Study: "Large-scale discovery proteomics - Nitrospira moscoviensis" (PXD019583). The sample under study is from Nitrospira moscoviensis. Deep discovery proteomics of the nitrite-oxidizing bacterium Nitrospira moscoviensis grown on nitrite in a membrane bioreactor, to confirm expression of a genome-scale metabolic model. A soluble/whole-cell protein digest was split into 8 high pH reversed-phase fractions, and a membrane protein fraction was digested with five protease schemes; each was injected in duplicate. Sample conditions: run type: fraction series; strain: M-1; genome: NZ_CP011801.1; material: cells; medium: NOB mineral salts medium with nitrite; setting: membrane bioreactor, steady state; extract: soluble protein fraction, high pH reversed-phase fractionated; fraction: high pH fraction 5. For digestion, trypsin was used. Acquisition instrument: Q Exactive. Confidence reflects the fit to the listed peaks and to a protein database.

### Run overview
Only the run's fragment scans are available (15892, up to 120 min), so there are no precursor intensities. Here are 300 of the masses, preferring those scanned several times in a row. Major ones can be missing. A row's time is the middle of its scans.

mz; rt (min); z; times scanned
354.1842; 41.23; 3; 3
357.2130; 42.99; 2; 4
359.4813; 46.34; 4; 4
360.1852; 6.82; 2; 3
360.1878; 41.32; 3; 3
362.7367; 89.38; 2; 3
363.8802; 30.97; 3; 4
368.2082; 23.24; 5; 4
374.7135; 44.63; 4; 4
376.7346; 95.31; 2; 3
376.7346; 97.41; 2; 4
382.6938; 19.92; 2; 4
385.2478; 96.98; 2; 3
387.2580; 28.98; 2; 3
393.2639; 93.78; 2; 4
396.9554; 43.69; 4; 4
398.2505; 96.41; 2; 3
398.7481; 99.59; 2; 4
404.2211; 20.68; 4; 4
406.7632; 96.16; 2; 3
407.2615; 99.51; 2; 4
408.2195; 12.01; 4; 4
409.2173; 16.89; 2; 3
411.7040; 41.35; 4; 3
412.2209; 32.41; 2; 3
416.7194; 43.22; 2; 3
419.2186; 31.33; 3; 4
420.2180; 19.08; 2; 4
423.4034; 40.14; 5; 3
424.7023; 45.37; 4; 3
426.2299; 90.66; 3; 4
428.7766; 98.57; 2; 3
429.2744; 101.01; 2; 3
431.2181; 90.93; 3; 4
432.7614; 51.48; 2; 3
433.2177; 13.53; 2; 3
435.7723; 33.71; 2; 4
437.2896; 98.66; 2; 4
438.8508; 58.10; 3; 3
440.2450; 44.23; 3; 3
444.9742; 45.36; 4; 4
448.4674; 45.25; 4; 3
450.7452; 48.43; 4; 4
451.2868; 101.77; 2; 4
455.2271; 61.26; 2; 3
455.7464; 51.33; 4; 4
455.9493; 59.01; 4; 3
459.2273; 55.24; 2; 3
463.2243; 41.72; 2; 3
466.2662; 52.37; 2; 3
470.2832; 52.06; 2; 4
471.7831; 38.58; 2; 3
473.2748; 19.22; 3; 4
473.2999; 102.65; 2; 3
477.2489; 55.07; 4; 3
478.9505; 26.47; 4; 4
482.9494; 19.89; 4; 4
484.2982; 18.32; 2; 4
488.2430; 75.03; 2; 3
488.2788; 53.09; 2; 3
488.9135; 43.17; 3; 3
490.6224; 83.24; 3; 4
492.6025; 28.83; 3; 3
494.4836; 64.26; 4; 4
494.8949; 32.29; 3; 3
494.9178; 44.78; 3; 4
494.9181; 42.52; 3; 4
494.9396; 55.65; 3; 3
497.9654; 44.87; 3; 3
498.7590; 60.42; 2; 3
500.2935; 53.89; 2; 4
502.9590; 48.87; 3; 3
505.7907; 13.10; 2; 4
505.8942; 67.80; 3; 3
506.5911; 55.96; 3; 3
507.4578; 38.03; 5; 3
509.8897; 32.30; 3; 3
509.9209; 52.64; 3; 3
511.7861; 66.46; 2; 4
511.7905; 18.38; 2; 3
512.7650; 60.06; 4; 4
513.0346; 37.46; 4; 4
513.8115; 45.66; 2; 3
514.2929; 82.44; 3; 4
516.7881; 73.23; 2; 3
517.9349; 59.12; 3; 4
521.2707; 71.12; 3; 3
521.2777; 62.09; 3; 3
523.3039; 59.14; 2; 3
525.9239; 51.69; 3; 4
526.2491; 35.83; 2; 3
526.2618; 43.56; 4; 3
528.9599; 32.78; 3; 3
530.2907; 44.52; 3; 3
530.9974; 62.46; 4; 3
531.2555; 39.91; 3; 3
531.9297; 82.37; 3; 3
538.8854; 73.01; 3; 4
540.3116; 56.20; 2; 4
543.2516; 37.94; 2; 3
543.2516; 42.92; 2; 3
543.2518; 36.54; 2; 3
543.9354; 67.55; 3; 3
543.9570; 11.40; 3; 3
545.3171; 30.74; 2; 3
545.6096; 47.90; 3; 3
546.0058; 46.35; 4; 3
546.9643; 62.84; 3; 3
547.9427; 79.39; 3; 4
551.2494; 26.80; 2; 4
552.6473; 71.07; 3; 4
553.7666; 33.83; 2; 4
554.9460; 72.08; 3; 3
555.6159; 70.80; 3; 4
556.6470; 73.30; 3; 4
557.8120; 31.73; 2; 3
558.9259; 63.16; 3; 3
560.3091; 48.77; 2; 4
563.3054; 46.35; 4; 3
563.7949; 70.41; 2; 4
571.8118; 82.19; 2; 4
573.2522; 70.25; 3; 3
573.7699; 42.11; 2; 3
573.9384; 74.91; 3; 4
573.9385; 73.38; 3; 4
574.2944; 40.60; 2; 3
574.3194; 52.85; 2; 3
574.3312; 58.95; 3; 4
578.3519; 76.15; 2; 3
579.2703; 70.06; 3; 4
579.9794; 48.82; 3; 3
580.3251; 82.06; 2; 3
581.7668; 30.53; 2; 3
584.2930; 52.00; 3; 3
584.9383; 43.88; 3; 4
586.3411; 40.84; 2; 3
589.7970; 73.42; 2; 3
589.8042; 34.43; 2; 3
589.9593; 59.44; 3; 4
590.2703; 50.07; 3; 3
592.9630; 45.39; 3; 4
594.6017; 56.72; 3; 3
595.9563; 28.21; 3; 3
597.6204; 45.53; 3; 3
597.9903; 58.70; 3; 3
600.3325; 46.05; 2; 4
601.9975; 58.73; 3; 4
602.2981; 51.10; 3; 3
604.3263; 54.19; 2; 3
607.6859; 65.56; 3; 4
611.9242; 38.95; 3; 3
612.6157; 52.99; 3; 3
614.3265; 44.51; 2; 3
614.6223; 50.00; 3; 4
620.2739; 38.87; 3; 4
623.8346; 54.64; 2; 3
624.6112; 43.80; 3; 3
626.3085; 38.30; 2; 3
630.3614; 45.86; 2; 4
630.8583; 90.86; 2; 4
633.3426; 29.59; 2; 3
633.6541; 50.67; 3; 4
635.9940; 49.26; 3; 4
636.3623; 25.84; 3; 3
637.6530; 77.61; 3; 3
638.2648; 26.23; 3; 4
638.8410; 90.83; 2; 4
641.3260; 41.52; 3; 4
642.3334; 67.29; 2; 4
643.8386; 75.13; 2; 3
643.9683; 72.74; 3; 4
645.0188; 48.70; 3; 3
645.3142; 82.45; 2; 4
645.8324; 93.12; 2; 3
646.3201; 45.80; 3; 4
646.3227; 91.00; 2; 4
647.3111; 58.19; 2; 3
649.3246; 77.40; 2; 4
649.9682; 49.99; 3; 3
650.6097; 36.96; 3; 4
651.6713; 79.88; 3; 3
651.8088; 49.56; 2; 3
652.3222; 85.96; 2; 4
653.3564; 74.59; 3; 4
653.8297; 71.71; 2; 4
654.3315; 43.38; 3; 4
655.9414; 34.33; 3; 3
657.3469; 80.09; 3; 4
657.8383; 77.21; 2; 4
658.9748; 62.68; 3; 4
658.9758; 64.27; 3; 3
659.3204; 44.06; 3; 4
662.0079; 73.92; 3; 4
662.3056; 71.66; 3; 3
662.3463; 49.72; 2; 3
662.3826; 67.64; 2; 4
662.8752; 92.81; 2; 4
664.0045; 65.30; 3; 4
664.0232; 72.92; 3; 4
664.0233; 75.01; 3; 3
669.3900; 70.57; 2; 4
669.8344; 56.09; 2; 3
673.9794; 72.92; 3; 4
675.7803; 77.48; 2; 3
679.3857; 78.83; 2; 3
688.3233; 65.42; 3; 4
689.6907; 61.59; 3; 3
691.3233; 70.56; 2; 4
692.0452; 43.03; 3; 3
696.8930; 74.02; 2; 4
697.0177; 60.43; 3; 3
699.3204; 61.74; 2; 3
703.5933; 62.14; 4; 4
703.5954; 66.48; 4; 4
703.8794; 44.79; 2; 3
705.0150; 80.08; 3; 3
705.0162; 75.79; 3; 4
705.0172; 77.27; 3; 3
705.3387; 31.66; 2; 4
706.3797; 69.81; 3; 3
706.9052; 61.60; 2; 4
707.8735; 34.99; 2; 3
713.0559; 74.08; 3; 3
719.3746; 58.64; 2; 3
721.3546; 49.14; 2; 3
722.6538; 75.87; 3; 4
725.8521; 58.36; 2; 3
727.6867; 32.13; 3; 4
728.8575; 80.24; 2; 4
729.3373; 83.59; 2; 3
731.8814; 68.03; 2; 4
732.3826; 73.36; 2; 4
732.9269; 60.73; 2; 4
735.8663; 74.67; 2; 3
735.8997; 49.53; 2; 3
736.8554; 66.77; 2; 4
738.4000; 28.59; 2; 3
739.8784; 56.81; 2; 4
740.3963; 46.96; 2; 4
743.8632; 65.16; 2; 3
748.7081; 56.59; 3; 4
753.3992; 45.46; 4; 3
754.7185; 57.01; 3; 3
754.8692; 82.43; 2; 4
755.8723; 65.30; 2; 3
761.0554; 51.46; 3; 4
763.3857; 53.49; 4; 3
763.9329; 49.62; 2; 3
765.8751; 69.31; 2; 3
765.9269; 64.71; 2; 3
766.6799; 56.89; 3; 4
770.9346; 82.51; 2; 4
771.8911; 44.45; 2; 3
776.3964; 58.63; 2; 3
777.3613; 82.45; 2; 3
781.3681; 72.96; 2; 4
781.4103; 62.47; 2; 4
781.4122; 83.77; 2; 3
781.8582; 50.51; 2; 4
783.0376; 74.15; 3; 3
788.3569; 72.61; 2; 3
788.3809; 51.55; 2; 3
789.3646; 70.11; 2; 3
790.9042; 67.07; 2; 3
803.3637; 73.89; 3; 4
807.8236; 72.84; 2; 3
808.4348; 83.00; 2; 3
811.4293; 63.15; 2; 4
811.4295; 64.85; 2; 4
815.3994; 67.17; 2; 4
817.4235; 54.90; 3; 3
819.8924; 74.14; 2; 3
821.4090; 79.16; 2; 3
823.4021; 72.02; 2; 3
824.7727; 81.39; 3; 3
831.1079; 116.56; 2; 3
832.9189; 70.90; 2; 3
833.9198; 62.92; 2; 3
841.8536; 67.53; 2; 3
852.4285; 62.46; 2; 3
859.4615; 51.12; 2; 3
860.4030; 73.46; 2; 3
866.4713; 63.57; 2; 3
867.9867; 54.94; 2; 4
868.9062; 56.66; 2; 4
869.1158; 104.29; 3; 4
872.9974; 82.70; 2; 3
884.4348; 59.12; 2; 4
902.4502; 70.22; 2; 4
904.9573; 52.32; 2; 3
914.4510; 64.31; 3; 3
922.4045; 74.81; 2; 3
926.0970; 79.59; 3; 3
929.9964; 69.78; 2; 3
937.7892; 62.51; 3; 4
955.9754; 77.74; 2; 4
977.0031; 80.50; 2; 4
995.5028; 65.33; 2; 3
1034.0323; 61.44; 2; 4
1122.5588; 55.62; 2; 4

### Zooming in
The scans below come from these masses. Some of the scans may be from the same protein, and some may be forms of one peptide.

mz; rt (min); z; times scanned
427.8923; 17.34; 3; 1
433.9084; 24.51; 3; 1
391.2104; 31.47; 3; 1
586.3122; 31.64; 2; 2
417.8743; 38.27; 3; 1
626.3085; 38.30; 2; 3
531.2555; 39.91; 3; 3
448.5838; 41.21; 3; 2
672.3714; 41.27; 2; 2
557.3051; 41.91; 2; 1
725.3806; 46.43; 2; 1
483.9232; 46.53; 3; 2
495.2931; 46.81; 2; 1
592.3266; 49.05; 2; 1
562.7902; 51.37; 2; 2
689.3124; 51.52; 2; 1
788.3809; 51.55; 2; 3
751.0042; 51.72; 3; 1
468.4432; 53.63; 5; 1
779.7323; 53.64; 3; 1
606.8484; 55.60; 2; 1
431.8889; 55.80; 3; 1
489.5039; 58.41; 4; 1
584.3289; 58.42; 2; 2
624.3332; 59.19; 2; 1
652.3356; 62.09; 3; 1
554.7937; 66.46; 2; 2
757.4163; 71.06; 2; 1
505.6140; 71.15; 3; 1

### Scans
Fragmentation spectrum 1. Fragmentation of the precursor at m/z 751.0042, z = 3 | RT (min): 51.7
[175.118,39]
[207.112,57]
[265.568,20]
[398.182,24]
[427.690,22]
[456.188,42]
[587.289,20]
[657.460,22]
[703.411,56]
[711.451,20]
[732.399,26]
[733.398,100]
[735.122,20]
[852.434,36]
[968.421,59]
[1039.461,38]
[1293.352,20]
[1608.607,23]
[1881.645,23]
Possible sequences:
  M[+15.9949]HLVNQIC[+57.0215]EAAGGPC[+57.0215]TYTGR (very likely)
From: Group 1 truncated hemoglobin (NITMOv2_1993, A0A0K2GBU2)
Fragment assignments:
- y1, 175.12
- b3, 398.18
- y7²⁺, 427.69
- b7, 852.43
- y9, 968.42
- y10, 1039.46

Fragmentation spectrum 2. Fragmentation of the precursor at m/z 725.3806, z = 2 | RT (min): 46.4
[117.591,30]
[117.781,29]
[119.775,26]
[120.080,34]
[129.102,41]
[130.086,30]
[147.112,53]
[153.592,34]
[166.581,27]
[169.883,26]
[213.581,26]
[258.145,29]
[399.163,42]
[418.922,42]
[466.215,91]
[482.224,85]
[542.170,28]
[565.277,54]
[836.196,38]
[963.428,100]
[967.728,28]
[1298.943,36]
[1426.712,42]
Possible sequences:
  RGHDVPWDVLQK (very likely)
From: Serine--tRNA ligase (serS, A0A0K2GAW0)
Fragment assignments:
- y1-H2O, 129.10
- y1-NH3, 130.09
- y1, 147.11
- y2-NH3, 258.15
- int PWD, 399.16
- b4, 466.22
- b8²⁺, 482.22
- b5, 565.28
- b8, 963.43

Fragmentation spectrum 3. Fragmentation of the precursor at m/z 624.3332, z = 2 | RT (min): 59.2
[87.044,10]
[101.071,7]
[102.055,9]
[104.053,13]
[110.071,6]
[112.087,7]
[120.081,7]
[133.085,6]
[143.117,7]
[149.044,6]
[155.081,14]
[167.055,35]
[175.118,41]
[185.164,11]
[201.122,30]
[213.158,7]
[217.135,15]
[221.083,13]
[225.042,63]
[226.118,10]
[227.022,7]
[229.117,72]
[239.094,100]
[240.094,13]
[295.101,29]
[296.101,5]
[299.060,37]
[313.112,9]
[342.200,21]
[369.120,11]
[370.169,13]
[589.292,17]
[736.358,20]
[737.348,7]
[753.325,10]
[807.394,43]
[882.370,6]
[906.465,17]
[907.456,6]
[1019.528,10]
Possible sequences:
  VELVAFTTPDR (near certain)
From: Serine--tRNA ligase (serS, A0A0K2GAW0)
Fragment assignments:
- imm(E), 102.06
- imm(R-NH3), 112.09
- imm(F), 120.08
- y1, 175.12
- a2, 201.12
- b2, 229.12
- b3, 342.20
- y3-NH3, 370.17
- y5, 589.29
- y6, 736.36
- y7, 807.39
- y8, 906.47

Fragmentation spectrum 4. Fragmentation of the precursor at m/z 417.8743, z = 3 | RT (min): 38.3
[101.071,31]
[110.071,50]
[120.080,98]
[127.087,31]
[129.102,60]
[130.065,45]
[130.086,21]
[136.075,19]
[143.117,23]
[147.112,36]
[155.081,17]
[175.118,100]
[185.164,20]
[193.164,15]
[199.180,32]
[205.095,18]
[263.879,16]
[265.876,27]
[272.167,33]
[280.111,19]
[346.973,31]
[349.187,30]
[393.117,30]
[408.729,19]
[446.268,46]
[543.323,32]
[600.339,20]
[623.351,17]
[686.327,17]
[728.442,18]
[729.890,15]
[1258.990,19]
Possible sequences:
  C[+57.0215]FTATAGPGTLR (very likely)
From: Pyruvate:ferredoxin oxidoreductase alpha subunit (forA, A0A0K2G835)
Fragment assignments:
- imm(F), 120.08
- y1, 175.12
- y5²⁺, 272.17
- a2, 280.11
- y4, 446.27
- y5, 543.32
- y6, 600.34

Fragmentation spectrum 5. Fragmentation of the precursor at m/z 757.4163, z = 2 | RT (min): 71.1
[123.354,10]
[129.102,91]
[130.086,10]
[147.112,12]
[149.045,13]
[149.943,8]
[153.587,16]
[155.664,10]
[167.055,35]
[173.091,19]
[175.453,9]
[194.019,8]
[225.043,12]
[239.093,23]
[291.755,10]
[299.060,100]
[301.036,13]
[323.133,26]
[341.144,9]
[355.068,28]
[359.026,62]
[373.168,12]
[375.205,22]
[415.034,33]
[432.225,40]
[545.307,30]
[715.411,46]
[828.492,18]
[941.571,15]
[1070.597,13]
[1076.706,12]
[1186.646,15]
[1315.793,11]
Possible sequences:
  AEKDELLGILGPMK (near certain)
From: Group 1 truncated hemoglobin (NITMOv2_1993, A0A0K2GBU2)
Fragment assignments:
- y1-H2O, 129.10
- y1-NH3, 130.09
- y1, 147.11
- a2, 173.09
- int EKD, 373.17
- y3, 375.21
- y4, 432.23
- y5, 545.31
- y7, 715.41
- y8, 828.49
- y9, 941.57

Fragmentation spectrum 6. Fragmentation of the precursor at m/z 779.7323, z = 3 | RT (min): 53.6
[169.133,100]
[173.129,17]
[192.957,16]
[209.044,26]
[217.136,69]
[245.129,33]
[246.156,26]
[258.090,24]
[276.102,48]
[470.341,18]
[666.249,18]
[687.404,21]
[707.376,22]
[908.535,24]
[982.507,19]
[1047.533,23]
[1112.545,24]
Possible sequences:
  LMEDEFAEHSIKPIHNVSIK (toss-up)
From: Sulfide-quinone reductase (sqr, A0A0K2GHC5), if the peptide is right
Fragment assignments:
- a2, 217.14
- b2, 245.13
- y17²⁺, 982.51
- y19²⁺, 1112.55

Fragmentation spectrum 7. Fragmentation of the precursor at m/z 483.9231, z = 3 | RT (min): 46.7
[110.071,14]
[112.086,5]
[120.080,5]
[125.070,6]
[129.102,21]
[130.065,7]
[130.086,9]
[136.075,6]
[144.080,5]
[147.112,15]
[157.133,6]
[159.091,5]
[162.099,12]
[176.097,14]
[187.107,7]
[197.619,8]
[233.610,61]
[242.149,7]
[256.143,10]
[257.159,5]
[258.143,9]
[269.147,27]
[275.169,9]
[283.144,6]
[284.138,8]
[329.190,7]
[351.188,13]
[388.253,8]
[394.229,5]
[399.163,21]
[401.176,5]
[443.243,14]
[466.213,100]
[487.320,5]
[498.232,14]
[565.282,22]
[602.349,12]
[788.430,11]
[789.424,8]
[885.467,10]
Same neutral mass as scan 2, in a different charge state and at about the same time. Shared peaks include that scan's b4, b5 and y1.
Possible sequences:
  RGHDVPWDVLQK (near certain)
From: Serine--tRNA ligase (serS, A0A0K2GAW0)
Fragment assignments:
- imm(H), 110.07
- imm(R-NH3), 112.09
- y1-H2O, 129.10
- y1-NH3, 130.09
- y1, 147.11
- imm(W), 159.09
- b3²⁺, 176.10
- b4²⁺, 233.61
- int LQ, 242.15
- int PW-CO, 256.14
- y2-H2O, 257.16
- y2-NH3, 258.14
- y2, 275.17
- b5²⁺, 283.14
- int PW, 284.14
- b3, 351.19
- y3, 388.25
- int PWD, 399.16
- y7²⁺, 443.24
- b4, 466.21
- y4, 487.32
- int DVPW, 498.23
- b5, 565.28
- y5, 602.35
- y6, 788.43

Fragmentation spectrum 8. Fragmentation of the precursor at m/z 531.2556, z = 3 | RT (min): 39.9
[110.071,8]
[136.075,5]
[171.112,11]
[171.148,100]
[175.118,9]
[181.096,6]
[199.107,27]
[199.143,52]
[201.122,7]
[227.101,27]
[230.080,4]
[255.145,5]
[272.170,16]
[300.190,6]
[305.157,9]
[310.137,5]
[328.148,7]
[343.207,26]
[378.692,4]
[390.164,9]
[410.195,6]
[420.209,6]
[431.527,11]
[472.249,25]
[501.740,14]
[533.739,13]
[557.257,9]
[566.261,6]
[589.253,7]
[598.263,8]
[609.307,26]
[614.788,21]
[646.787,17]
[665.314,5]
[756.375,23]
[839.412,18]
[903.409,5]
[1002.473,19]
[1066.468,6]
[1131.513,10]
Possible sequences:
  VVTPEYM[+15.9949]FHEAPR (near certain)
From: Pyruvate:ferredoxin oxidoreductase alpha subunit (forA, A0A0K2G835)
Fragment assignments:
- imm(H), 110.07
- imm(Y), 136.08
- int TP-CO, 171.11
- a2, 171.15
- y1, 175.12
- int TP-H2O, 181.10
- int TP, 199.11
- b2, 199.14
- int VT, 201.12
- int PE, 227.10
- y2-NH3, 255.15
- y2, 272.17
- b3, 300.19
- y5²⁺, 305.16
- int TPE-H2O, 310.14
- int TPE, 328.15
- y3, 343.21
- y6²⁺, 378.69
- int PEY, 390.16
- y10³⁺, 431.53
- y4, 472.25
- y8-CH4SO²⁺, 501.74
- y8²⁺, 533.74
- y9-CH4SO²⁺, 566.26
- y9-H2O²⁺, 589.25
- y9²⁺, 598.26
- y5, 609.31
- y10-CH4SO²⁺, 614.79
- y10²⁺, 646.79
- y6, 756.38
- y7-CH4SO, 839.41
- y7, 903.41
- y8-CH4SO, 1002.47
- y8, 1066.47
- y9-CH4SO, 1131.51

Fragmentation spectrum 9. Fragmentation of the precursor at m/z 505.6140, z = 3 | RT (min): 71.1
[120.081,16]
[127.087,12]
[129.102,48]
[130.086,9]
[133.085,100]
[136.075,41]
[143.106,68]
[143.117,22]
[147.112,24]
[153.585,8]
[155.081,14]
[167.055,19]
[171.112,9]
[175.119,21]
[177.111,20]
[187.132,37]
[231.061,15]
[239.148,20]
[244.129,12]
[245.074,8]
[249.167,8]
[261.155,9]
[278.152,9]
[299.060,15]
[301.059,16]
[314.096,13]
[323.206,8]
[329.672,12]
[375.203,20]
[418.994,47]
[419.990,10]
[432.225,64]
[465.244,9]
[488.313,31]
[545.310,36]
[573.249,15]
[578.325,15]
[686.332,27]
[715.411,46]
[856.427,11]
Possible sequences:
  AEKDELLGILGPMK picked at isotope +1 (near certain)
From: Group 1 truncated hemoglobin (NITMOv2_1993, A0A0K2GBU2)
Fragment assignments:
- y1-H2O, 129.10
- y1-NH3, 130.09
- y1, 147.11
- y2, 278.15
- y3, 375.20
- y4, 432.23
- y5, 545.31
- b5, 573.25
- b6, 686.33
- y7, 715.41
- b8, 856.43

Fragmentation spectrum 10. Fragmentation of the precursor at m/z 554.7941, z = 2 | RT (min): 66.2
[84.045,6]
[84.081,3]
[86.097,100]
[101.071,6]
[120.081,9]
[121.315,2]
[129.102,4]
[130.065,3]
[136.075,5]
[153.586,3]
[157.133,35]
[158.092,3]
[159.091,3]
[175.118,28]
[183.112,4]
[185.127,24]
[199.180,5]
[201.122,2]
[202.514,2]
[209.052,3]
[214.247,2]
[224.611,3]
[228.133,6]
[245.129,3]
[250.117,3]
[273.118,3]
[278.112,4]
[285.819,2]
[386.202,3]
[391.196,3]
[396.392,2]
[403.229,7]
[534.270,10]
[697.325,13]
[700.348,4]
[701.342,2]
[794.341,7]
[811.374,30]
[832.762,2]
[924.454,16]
Possible sequences:
  ALINYMLDR (near certain)
From: Serine--tRNA ligase (serS, A0A0K2GAW0)
Fragment assignments:
- imm(L/I), 86.10
- imm(Y), 136.08
- a2, 157.13
- y1-NH3, 158.09
- y1, 175.12
- b2, 185.13
- int IN, 228.13
- int ML, 245.13
- int NY-CO, 250.12
- y2-NH3, 273.12
- int NY, 278.11
- y3-NH3, 386.20
- int INY, 391.20
- y3, 403.23
- y4, 534.27
- y5, 697.33
- y6-NH3, 794.34
- y6, 811.37
- y7, 924.45

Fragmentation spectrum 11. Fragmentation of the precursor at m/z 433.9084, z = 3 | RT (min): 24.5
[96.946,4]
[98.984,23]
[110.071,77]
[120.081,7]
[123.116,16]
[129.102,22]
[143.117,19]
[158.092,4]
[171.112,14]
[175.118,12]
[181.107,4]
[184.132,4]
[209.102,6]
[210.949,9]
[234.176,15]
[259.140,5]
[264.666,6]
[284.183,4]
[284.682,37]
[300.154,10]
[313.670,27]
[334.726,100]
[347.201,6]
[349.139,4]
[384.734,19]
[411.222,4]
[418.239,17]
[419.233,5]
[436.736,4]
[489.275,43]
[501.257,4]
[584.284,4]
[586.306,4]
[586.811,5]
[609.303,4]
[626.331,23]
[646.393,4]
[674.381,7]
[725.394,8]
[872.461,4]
Possible sequences:
  KGIEFVHAAATR (near certain)
From: Sulfide-quinone reductase (sqr, A0A0K2GHC5)
Fragment assignments:
- imm(H), 110.07
- imm(F), 120.08
- int GI-CO, 143.12
- y1-NH3, 158.09
- int GI, 171.11
- y1, 175.12
- int HA-CO, 181.11
- int HA, 209.10
- y2-NH3, 259.14
- int GIE, 300.15
- y6²⁺, 313.67
- y3, 347.20
- b4-NH3, 411.22
- y4, 418.24
- y8²⁺, 436.74
- y5, 489.28
- y9²⁺, 501.26
- y11²⁺, 586.31
- y11²⁺+i, 586.81
- y6-NH3, 609.30
- y6, 626.33
- b6, 674.38
- y7, 725.39
- y8, 872.46

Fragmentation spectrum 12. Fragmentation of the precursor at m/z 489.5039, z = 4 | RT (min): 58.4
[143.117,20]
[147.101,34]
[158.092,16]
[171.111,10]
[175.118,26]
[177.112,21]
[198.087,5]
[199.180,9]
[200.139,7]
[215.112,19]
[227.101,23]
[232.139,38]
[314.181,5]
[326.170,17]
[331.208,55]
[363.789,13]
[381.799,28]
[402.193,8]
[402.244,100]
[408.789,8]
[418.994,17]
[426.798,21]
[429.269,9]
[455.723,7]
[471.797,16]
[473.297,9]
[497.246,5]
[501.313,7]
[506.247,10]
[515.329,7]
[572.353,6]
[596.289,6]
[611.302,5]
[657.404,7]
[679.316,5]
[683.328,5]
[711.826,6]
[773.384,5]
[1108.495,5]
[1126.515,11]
Possible sequences:
  DAKPDFVHTLN[+0.9840]GSGLAVGR (very likely)
From: Serine--tRNA ligase (serS, A0A0K2GAW0)
Fragment assignments:
- int GL-CO, 143.12
- y1-NH3, 158.09
- int GL, 171.11
- y1, 175.12
- int AK, 200.14
- y2-NH3, 215.11
- y2, 232.14
- y3-NH3, 314.18
- y3, 331.21
- y4, 402.24
- b8²⁺, 455.72
- b9-H2O²⁺, 497.25
- b9²⁺, 506.25
- y5, 515.33
- y6, 572.35
- b11-H2O²⁺, 611.30
- b13-H2O²⁺, 683.33
- b7, 773.38

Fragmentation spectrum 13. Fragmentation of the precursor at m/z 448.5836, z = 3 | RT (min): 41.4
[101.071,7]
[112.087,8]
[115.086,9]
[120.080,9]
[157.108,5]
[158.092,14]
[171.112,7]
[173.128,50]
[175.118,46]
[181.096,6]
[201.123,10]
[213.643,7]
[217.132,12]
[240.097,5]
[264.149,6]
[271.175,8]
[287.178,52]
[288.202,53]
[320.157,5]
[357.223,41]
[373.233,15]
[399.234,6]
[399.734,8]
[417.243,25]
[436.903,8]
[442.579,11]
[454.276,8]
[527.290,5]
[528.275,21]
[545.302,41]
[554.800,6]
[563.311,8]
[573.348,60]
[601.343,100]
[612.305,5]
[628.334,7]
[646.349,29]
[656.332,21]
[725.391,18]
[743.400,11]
Possible sequences:
  SLRPFPTQELR (near certain)
From: Pyruvate:ferredoxin oxidoreductase alpha subunit (forA, A0A0K2G835)
Fragment assignments:
- imm(Q), 101.07
- imm(R-NH3), 112.09
- imm(F), 120.08
- y1-H2O, 157.11
- y1-NH3, 158.09
- a2, 173.13
- y1, 175.12
- b2, 201.12
- y4-H2O²⁺, 264.15
- y2-NH3, 271.18
- y2, 288.20
- b3, 357.22
- y3-H2O, 399.23
- y3, 417.24
- p-H2O³⁺, 442.58
- b4, 454.28
- y4-H2O, 527.29
- y4-NH3, 528.28
- y4, 545.30
- y9-H2O²⁺, 563.31
- a5, 573.35
- b5, 601.34
- y5-H2O, 628.33
- y5, 646.35
- y6-H2O, 725.39
- y6, 743.40

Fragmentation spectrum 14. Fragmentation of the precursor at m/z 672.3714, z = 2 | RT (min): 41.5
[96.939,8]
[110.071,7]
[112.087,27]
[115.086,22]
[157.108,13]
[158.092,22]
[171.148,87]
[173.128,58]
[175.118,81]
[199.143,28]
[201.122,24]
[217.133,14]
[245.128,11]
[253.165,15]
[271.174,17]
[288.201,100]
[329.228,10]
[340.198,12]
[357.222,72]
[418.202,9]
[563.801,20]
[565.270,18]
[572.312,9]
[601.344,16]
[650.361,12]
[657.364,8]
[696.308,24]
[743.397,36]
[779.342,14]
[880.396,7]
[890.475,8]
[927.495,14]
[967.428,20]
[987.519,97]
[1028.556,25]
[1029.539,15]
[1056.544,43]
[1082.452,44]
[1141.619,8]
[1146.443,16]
The same neutral mass as scan 13, at another charge and at about the same time. The peaks in common include scan 13's b2, b3, b5, y1, y2 and y6.
Possible sequences:
  SLRPFPTQELR (near certain)
From: Pyruvate:ferredoxin oxidoreductase alpha subunit (forA, A0A0K2G835)
Fragment assignments:
- imm(R-NH3), 112.09
- y1-H2O, 157.11
- y1-NH3, 158.09
- a2, 173.13
- y1, 175.12
- b2, 201.12
- int PF-CO, 217.13
- int PF, 245.13
- y2-NH3, 271.17
- y2, 288.20
- a3, 329.23
- b3-NH3, 340.20
- b3, 357.22
- y9-NH3²⁺, 563.80
- y9²⁺, 572.31
- b5, 601.34
- y6, 743.40
- y7, 890.48
- b8, 927.50
- y8, 987.52
- b9, 1056.54
Probably mixed in: VVDSTM[+15.9949]MFNER [z=2] - b2 199.14, y3 418.20, y4 565.27, y5 696.31, y9 1146.44

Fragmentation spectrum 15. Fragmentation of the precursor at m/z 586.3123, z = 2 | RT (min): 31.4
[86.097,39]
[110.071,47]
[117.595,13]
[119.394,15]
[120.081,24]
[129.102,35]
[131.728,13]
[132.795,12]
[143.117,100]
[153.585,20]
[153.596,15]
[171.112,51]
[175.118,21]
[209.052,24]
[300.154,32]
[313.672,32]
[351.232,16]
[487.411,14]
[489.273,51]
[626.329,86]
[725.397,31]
Compared with scan 11, the neutral mass is about 128.09 Da lighter. Shared peaks include that scan's y1, y5, y6, y6²⁺ and y7.
Possible sequences:
  GIEFVHAAATR (near certain)
From: Sulfide-quinone reductase (sqr, A0A0K2GHC5)
Fragment assignments:
- imm(L/I), 86.10
- imm(H), 110.07
- imm(F), 120.08
- a2, 143.12
- b2, 171.11
- y1, 175.12
- b3, 300.15
- y6²⁺, 313.67
- y5, 489.27
- y6, 626.33
- y7, 725.40

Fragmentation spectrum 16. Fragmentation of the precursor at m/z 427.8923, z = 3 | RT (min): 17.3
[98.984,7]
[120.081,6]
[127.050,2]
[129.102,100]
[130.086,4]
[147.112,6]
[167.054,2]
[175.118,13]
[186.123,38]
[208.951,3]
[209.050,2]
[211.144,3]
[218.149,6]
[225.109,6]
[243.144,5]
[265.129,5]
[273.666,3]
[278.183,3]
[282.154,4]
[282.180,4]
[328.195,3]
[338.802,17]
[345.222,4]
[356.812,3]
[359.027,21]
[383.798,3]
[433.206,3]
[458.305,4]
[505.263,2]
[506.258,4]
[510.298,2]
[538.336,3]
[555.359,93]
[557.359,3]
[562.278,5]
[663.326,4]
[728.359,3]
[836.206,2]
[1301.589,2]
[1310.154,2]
Possible sequences:
  TKEFITGSEAAK (very likely)
From: Pyruvate:ferredoxin oxidoreductase alpha subunit (forA, A0A0K2G835)
Fragment assignments:
- imm(F), 120.08
- y1-H2O, 129.10
- y1-NH3, 130.09
- y1, 147.11
- y2, 218.15
- y5, 505.26
- b4, 506.26
- y6, 562.28
- y7, 663.33

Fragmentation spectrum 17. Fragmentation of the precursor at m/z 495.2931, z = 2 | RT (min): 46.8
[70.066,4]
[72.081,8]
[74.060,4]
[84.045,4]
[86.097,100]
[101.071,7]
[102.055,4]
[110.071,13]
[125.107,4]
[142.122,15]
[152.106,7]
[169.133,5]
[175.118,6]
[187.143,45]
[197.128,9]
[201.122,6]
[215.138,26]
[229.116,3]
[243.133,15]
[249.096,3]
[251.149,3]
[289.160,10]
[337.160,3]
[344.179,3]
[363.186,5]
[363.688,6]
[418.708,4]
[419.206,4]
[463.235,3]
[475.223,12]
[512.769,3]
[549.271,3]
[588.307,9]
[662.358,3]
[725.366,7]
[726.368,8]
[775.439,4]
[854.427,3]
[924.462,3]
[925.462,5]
Possible sequences:
  TLLIYNPR (very likely)
From: IrrE N-terminal-like domain-containing protein (NITMOv2_2936, A0A0K2GEG0)
Fragment assignments:
- imm(P), 70.07
- a1, 74.06
- imm(L/I), 86.10
- y1, 175.12
- a2, 187.14
- b2-H2O, 197.13
- b2, 215.14
- y4, 549.27
- y5, 662.36
- y6, 775.44
Probably mixed in: LTLEVAQHLGENR [z=3] - y2 289.16, y4 475.22, y5 588.31, y6 725.37, y8 924.46

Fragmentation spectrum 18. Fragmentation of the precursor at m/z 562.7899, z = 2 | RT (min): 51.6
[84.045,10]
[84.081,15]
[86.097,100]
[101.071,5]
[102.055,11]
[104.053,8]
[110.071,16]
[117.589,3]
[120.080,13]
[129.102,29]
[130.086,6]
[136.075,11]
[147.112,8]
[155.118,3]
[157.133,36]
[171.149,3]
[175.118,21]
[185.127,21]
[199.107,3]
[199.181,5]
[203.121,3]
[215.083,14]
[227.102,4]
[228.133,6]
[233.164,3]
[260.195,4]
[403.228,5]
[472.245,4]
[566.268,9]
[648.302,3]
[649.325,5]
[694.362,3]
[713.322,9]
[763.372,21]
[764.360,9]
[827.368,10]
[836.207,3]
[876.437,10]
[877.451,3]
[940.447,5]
Relative to scan 10, this peptide measures about 15.99 Da heavier. Recurring here: that scan's b2, y1 and y3. Shifted by that mass: that scan's y5 to 713.32, y6 to 827.37, y7 to 940.45.
Possible sequences:
  ALINYM[+15.9949]LDR (near certain)
From: Serine--tRNA ligase (serS, A0A0K2GAW0)
Fragment assignments:
- imm(L/I), 86.10
- imm(M), 104.05
- imm(Y), 136.08
- a2, 157.13
- y1, 175.12
- b2, 185.13
- int IN, 228.13
- y3, 403.23
- y5-CH4SO, 649.33
- y5, 713.32
- y6-CH4SO, 763.37
- y6, 827.37
- y7, 940.45

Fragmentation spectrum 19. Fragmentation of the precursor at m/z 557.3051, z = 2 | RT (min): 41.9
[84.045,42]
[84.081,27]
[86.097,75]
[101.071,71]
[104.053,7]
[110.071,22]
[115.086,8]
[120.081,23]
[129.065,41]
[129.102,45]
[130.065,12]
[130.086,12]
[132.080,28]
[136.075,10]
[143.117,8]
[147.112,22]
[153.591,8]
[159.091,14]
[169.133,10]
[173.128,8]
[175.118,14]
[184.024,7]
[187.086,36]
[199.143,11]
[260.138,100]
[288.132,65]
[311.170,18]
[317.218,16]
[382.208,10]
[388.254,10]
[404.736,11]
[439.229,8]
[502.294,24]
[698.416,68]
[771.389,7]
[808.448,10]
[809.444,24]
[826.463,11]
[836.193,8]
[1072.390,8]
Possible sequences:
  TWQPVNAGLK (near certain)
From: Photosynthesis system II assembly factor Ycf48/Hcf136-like domain-containing protein (NITMOv2_1472, A0A0K2GAL8)
Fragment assignments:
- imm(Q-NH3), 84.05
- imm(K-NH3), 84.08
- imm(L/I), 86.10
- imm(Q), 101.07
- int AG, 129.07
- y1-H2O, 129.10
- y1-NH3, 130.09
- y1, 147.11
- imm(W), 159.09
- a2, 260.14
- b2, 288.13
- int PVN, 311.17
- y3, 317.22
- int PVNA, 382.21
- y4, 388.25
- int QPVN, 439.23
- y5, 502.29
- y7, 698.42
- y8-NH3, 809.44
- y8, 826.46

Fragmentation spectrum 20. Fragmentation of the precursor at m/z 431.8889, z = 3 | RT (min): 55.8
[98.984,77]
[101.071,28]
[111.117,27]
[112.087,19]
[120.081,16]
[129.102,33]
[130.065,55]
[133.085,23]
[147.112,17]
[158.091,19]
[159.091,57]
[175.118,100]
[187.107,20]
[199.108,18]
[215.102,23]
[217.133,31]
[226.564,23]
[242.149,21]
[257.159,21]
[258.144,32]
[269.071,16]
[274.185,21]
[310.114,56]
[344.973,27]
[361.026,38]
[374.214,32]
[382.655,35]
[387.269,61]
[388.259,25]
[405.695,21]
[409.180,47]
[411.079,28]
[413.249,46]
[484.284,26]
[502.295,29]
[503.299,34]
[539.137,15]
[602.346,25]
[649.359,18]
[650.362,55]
Relative to scan 2, this peptide measures about 156.10 Da lighter. Recurring here: scan 2's y1. Shifted by that mass: that scan's b4 to 310.11 (b3 here), b5 to 409.18 (b4 here).
Possible sequences:
  GHDVPWDVLQK (near certain)
From: Serine--tRNA ligase (serS, A0A0K2GAW0)
Fragment assignments:
- imm(Q), 101.07
- y1-H2O, 129.10
- y1, 147.11
- imm(W), 159.09
- y2-H2O, 257.16
- y2-NH3, 258.14
- b3, 310.11
- y3, 388.26
- b4, 409.18
- y5, 602.35

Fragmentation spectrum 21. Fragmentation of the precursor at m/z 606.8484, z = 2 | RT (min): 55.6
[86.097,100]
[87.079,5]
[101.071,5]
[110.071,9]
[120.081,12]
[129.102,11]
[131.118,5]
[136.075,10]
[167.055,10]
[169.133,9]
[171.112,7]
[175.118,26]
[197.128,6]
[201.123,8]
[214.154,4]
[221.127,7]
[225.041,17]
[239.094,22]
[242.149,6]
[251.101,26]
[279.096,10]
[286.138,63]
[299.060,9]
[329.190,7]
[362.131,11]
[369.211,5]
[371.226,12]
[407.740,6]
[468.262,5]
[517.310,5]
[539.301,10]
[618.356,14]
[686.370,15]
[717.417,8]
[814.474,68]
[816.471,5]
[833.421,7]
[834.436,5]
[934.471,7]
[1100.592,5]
Possible sequences:
  IGDLPVTAIASR (near certain)
From: Diaminopimelate decarboxylase (NITMOv2_3385, A0A0K2GGN1)
Fragment assignments:
- imm(L/I), 86.10
- int PV-CO, 169.13
- b2, 171.11
- y1, 175.12
- int PV, 197.13
- int VT, 201.12
- b3, 286.14
- int PVTA, 369.21
- y8²⁺, 407.74
- y5, 517.31
- y6, 618.36
- y7, 717.42
- y8, 814.47

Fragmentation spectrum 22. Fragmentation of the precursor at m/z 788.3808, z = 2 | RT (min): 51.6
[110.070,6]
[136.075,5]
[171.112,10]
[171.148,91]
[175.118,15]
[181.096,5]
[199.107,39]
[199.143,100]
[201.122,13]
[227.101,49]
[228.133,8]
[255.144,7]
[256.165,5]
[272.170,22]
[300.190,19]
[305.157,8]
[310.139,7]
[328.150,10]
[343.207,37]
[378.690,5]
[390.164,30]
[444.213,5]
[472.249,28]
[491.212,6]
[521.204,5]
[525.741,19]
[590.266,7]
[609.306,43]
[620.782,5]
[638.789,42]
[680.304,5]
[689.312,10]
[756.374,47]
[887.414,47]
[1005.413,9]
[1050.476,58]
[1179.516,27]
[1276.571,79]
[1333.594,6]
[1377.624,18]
Against scan 8, the neutral mass is about 16.00 Da lighter. The peaks in common include that scan's b3, y1, y2, y3, y4, y5, y6 and y6²⁺. Shifted by that mass, divided by the ion's charge: that scan's y7 to 887.41, y8 to 1050.48, y8²⁺ to 525.74, y9²⁺ to 590.27, y10²⁺ to 638.79.
Possible sequences:
  VVTPEYMFHEAPR (near certain)
From: Pyruvate:ferredoxin oxidoreductase alpha subunit (forA, A0A0K2G835)
Fragment assignments:
- imm(H), 110.07
- imm(Y), 136.08
- int TP-CO, 171.11
- a2, 171.15
- y1, 175.12
- int TP-H2O, 181.10
- int TP, 199.11
- b2, 199.14
- int VT, 201.12
- int PE, 227.10
- y2-NH3, 255.14
- y2, 272.17
- b3, 300.19
- int TPE-H2O, 310.14
- int TPE, 328.15
- y3, 343.21
- y6²⁺, 378.69
- int PEY, 390.16
- y7²⁺, 444.21
- y4, 472.25
- int TPEY, 491.21
- int PEYM, 521.20
- y8²⁺, 525.74
- y9²⁺, 590.27
- y5, 609.31
- y10²⁺, 638.79
- y11-H2O²⁺, 680.30
- y11²⁺, 689.31
- y6, 756.37
- y7, 887.41
- y8, 1050.48
- y9, 1179.52
- y10, 1276.57
- y11, 1377.62

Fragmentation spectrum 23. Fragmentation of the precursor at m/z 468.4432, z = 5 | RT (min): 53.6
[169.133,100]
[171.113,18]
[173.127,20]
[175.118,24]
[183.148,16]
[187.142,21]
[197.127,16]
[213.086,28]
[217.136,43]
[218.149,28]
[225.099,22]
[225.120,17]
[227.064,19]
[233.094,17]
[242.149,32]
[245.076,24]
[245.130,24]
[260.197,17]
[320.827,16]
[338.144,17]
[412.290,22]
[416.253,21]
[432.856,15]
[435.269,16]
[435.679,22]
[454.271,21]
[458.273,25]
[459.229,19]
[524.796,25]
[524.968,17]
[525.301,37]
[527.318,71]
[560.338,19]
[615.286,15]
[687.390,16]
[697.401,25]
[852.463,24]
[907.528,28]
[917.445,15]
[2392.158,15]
Possible sequences:
  LMEDEFAEHSIKPIHNVSIK picked at isotope +1 (very likely)
From: Sulfide-quinone reductase (sqr, A0A0K2GHC5)
Fragment assignments:
- a2, 217.14
- b2, 245.13
- y2, 260.20
- int AEH, 338.14
- y8²⁺, 454.27
- y12³⁺, 458.27
- y14³⁺, 524.97
- y14³⁺+i, 525.30
- y5, 560.34
- y6, 697.40
- y8, 907.53

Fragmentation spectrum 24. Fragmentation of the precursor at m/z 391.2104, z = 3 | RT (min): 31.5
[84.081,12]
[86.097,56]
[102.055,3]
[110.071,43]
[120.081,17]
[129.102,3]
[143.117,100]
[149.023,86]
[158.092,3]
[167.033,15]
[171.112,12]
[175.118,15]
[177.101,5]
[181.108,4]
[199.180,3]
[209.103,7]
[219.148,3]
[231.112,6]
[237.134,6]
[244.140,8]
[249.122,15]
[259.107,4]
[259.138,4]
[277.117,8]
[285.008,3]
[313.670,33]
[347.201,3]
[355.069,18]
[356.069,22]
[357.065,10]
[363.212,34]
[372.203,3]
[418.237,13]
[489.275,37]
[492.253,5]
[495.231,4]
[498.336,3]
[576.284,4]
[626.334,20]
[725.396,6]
The same neutral mass as scan 15, at another charge and at about the same time. Recurring here: scan 15's b2, y1, y5, y6, y6²⁺ and y7.
Possible sequences:
  GIEFVHAAATR (near certain)
From: Sulfide-quinone reductase (sqr, A0A0K2GHC5)
Fragment assignments:
- imm(L/I), 86.10
- imm(E), 102.06
- imm(H), 110.07
- imm(F), 120.08
- a2, 143.12
- y1-NH3, 158.09
- b2, 171.11
- y1, 175.12
- int HA-CO, 181.11
- int HA, 209.10
- int VH, 237.13
- int EF-CO, 249.12
- int EF-H2O, 259.11
- y2-NH3, 259.14
- int EF, 277.12
- y6²⁺, 313.67
- y3, 347.20
- y10³⁺, 372.20
- y4, 418.24
- y5, 489.28
- y9-H2O²⁺, 492.25
- y6, 626.33
- y7, 725.40

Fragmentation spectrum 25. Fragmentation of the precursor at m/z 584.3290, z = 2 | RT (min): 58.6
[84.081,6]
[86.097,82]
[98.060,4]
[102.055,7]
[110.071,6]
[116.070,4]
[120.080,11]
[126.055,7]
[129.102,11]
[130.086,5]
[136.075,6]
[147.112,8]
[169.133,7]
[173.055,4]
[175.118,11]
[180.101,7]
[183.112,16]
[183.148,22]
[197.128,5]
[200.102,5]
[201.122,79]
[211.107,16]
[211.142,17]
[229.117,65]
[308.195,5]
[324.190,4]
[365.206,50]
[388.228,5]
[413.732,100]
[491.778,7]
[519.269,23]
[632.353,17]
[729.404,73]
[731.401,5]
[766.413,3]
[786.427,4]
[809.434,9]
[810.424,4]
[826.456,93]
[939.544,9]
Possible sequences:
  EVLPPLMVNR (near certain)
From: Serine--tRNA ligase (serS, A0A0K2GAW0)
Fragment assignments:
- imm(L/I), 86.10
- a1, 102.06
- y1, 175.12
- int LP-CO, 183.15
- a2, 201.12
- b2-H2O, 211.11
- int LP, 211.14
- b2, 229.12
- int LPP, 308.20
- b3-H2O, 324.19
- y6²⁺, 365.21
- y3, 388.23
- y7²⁺, 413.73
- y4, 519.27
- y5, 632.35
- y6, 729.40
- y7-NH3, 809.43
- y7, 826.46
- y8, 939.54

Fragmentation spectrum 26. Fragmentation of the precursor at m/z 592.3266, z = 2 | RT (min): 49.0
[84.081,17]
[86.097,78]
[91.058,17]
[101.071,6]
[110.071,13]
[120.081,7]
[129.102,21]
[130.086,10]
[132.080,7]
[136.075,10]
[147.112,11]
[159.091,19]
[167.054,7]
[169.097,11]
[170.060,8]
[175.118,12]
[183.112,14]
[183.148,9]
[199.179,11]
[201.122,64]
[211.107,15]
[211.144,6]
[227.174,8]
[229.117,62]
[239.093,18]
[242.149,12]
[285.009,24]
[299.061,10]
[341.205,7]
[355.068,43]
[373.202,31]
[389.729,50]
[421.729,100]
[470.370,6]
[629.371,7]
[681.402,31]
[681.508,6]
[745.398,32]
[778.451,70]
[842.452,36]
Against scan 25, the neutral mass is about 16.00 Da heavier. Recurring here: that scan's b2 and y1. Moved by the same mass, divided by the ion's charge: that scan's y6 to 745.40, y6²⁺ to 373.20, y7 to 842.45, y7²⁺ to 421.73.
Possible sequences:
  EVLPPLM[+15.9949]VNR (very likely)
From: Serine--tRNA ligase (serS, A0A0K2GAW0)
Fragment assignments:
- imm(L/I), 86.10
- y1, 175.12
- int LP-CO, 183.15
- a2, 201.12
- b2-H2O, 211.11
- int LP, 211.14
- b2, 229.12
- y6-CH4SO²⁺, 341.21
- y6²⁺, 373.20
- y7-CH4SO²⁺, 389.73
- y7²⁺, 421.73
- y6-CH4SO, 681.40
- y6, 745.40
- y7-CH4SO, 778.45
- y7, 842.45

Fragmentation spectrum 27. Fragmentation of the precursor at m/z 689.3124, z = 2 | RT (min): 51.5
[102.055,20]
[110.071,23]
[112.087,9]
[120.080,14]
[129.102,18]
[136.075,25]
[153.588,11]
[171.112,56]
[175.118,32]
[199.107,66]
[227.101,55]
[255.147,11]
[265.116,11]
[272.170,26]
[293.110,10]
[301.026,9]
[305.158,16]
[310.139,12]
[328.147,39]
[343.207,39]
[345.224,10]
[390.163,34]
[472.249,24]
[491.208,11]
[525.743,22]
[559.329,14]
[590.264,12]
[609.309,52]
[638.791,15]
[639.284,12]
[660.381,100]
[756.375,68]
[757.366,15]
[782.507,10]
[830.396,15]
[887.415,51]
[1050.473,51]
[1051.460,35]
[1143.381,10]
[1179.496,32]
Relative to scan 22, the neutral mass is about 198.14 Da lighter. The peaks in common include scan 22's y4, y5, y6, y7, y8, y8²⁺, y9²⁺ and y10²⁺.
Possible sequences:
  TPEYMFHEAPR (near certain)
From: Pyruvate:ferredoxin oxidoreductase alpha subunit (forA, A0A0K2G835)
Fragment assignments:
- imm(E), 102.06
- imm(H), 110.07
- imm(R-NH3), 112.09
- imm(F), 120.08
- imm(Y), 136.08
- a2, 171.11
- y1, 175.12
- b2, 199.11
- int PE, 227.10
- y2-NH3, 255.15
- int EY-CO, 265.12
- y2, 272.17
- int EY, 293.11
- y5²⁺, 305.16
- b3-H2O, 310.14
- b3, 328.15
- y3, 343.21
- int PEY, 390.16
- y4, 472.25
- b4, 491.21
- y8²⁺, 525.74
- y9²⁺, 590.26
- y5, 609.31
- y10²⁺, 638.79
- y6, 756.38
- y7, 887.42
- y8, 1050.47

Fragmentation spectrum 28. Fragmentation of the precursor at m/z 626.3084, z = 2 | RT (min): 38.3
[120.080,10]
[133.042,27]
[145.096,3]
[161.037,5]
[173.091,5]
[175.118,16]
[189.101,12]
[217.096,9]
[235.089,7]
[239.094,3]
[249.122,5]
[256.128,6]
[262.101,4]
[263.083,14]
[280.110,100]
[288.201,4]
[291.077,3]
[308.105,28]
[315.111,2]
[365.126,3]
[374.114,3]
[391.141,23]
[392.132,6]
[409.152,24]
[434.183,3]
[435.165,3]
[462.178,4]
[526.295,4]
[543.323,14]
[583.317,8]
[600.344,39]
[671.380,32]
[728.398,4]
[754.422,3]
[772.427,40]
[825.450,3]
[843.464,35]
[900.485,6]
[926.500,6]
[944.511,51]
The same neutral mass as scan 4, at another charge and at about the same time. The peaks in common include that scan's y1, y5 and y6.
Possible sequences:
  C[+57.0215]FTATAGPGTLR (near certain)
From: Pyruvate:ferredoxin oxidoreductase alpha subunit (forA, A0A0K2G835)
Fragment assignments:
- imm(F), 120.08
- a1, 133.04
- int TA-CO, 145.10
- int TA, 173.09
- y1, 175.12
- int FT, 249.12
- int PGT, 256.13
- a2, 280.11
- y2, 288.20
- b2, 308.11
- b3-H2O, 391.14
- b3, 409.15
- b4-H2O, 462.18
- y5-NH3, 526.30
- y5, 543.32
- y6-NH3, 583.32
- y6, 600.34
- y7, 671.38
- y8-H2O, 754.42
- y8, 772.43
- y9-H2O, 825.45
- y9, 843.46
- y10-H2O, 926.50
- y10, 944.51

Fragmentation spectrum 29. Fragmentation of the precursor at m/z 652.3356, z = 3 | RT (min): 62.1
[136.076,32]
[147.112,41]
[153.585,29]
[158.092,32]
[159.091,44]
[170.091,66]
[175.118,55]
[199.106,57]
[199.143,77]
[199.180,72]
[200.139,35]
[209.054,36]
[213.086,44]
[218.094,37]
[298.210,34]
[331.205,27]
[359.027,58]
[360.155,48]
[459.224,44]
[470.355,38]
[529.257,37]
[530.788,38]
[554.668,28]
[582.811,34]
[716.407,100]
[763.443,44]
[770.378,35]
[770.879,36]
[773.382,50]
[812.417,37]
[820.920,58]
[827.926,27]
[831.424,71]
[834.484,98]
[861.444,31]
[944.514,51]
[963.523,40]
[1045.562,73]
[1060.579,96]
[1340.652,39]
The same neutral mass as scan 12, at another charge, but 4 min later. The peaks in common include that scan's b7, y1 and y3.
Possible sequences:
  DAKPDFVHTLN[+0.9840]GSGLAVGR (very likely)
From: Serine--tRNA ligase (serS, A0A0K2GAW0)
Fragment assignments:
- y1-NH3, 158.09
- y1, 175.12
- y3, 331.21
- int PDF, 360.16
- int PDFV, 459.22
- y12-H2O²⁺, 582.81
- y8, 716.41
- b7, 773.38
- y16²⁺, 820.92
- y9, 831.42
- y10, 944.51
- y11, 1045.56

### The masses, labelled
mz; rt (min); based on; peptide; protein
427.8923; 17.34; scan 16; TKEFITGSEAAK; forA
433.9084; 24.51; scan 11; KGIEFVHAAATR; sqr
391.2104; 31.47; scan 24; GIEFVHAAATR; sqr
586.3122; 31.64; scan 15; GIEFVHAAATR; sqr
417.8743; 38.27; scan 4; C[+57.0215]FTATAGPGTLR; forA
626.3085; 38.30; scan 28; C[+57.0215]FTATAGPGTLR; forA
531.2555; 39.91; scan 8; VVTPEYM[+15.9949]FHEAPR; forA
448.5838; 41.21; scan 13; SLRPFPTQELR; forA
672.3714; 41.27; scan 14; SLRPFPTQELR; forA
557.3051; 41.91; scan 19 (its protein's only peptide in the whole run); TWQPVNAGLK; Photosynthesis system II assembly factor Ycf48/Hcf136-like domain-containing protein (A0A0K2GAL8) (rests on one peptide)
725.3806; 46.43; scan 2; RGHDVPWDVLQK; serS
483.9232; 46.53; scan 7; RGHDVPWDVLQK; serS
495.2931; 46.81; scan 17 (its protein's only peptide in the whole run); TLLIYNPR; IrrE N-terminal-like domain-containing protein (A0A0K2GEG0) (rests on one peptide)
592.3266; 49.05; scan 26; EVLPPLM[+15.9949]VNR; serS
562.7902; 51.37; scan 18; ALINYM[+15.9949]LDR; serS
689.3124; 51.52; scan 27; TPEYMFHEAPR; forA
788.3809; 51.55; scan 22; VVTPEYMFHEAPR; forA
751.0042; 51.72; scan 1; M[+15.9949]HLVNQIC[+57.0215]EAAGGPC[+57.0215]TYTGR; Group 1 truncated hemoglobin (A0A0K2GBU2)
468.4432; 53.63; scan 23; LMEDEFAEHSIKPIHNVSIK picked at isotope +1; sqr
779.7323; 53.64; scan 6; LMEDEFAEHSIKPIHNVSIK (uncertain); sqr, if the peptide is right
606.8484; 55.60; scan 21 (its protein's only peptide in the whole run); IGDLPVTAIASR; Diaminopimelate decarboxylase (A0A0K2GGN1) (rests on one peptide)
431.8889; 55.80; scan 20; GHDVPWDVLQK; serS
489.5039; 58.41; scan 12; DAKPDFVHTLN[+0.9840]GSGLAVGR; serS
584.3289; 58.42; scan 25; EVLPPLMVNR; serS
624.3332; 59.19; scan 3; VELVAFTTPDR; serS
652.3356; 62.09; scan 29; DAKPDFVHTLN[+0.9840]GSGLAVGR; serS
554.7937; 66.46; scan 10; ALINYMLDR; serS
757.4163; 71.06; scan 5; AEKDELLGILGPMK; Group 1 truncated hemoglobin (A0A0K2GBU2)
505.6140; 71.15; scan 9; AEKDELLGILGPMK picked at isotope +1; Group 1 truncated hemoglobin (A0A0K2GBU2)

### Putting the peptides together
- Scans 1, 5 and 9: 2 peptides of Group 1 truncated hemoglobin (NITMOv2_1993, A0A0K2GBU2). These scans cover residues 73-92 and 127-140 of its 147 residues.
- Scans 2, 3, 7, 10, 12, 18, 20, 25, 26 and 29: 6 peptides of Serine--tRNA ligase (serS, A0A0K2GAW0). These scans cover residues 21-32, 175-183, 192-201, 283-293 and 375-393 of its 428 residues.
- Scans 4, 8, 13, 14, 16, 22, 27 and 28: 5 peptides of Pyruvate:ferredoxin oxidoreductase alpha subunit (forA, A0A0K2G835). These scans cover residues 38-62, 123-134 and 343-353 of its 444 residues.
- Scans 11, 15, 23 and 24: 3 peptides of Sulfide-quinone reductase (sqr, A0A0K2GHC5). These scans cover residues 69-80 and 207-226 of its 415 residues. Scan 6 may belong here too.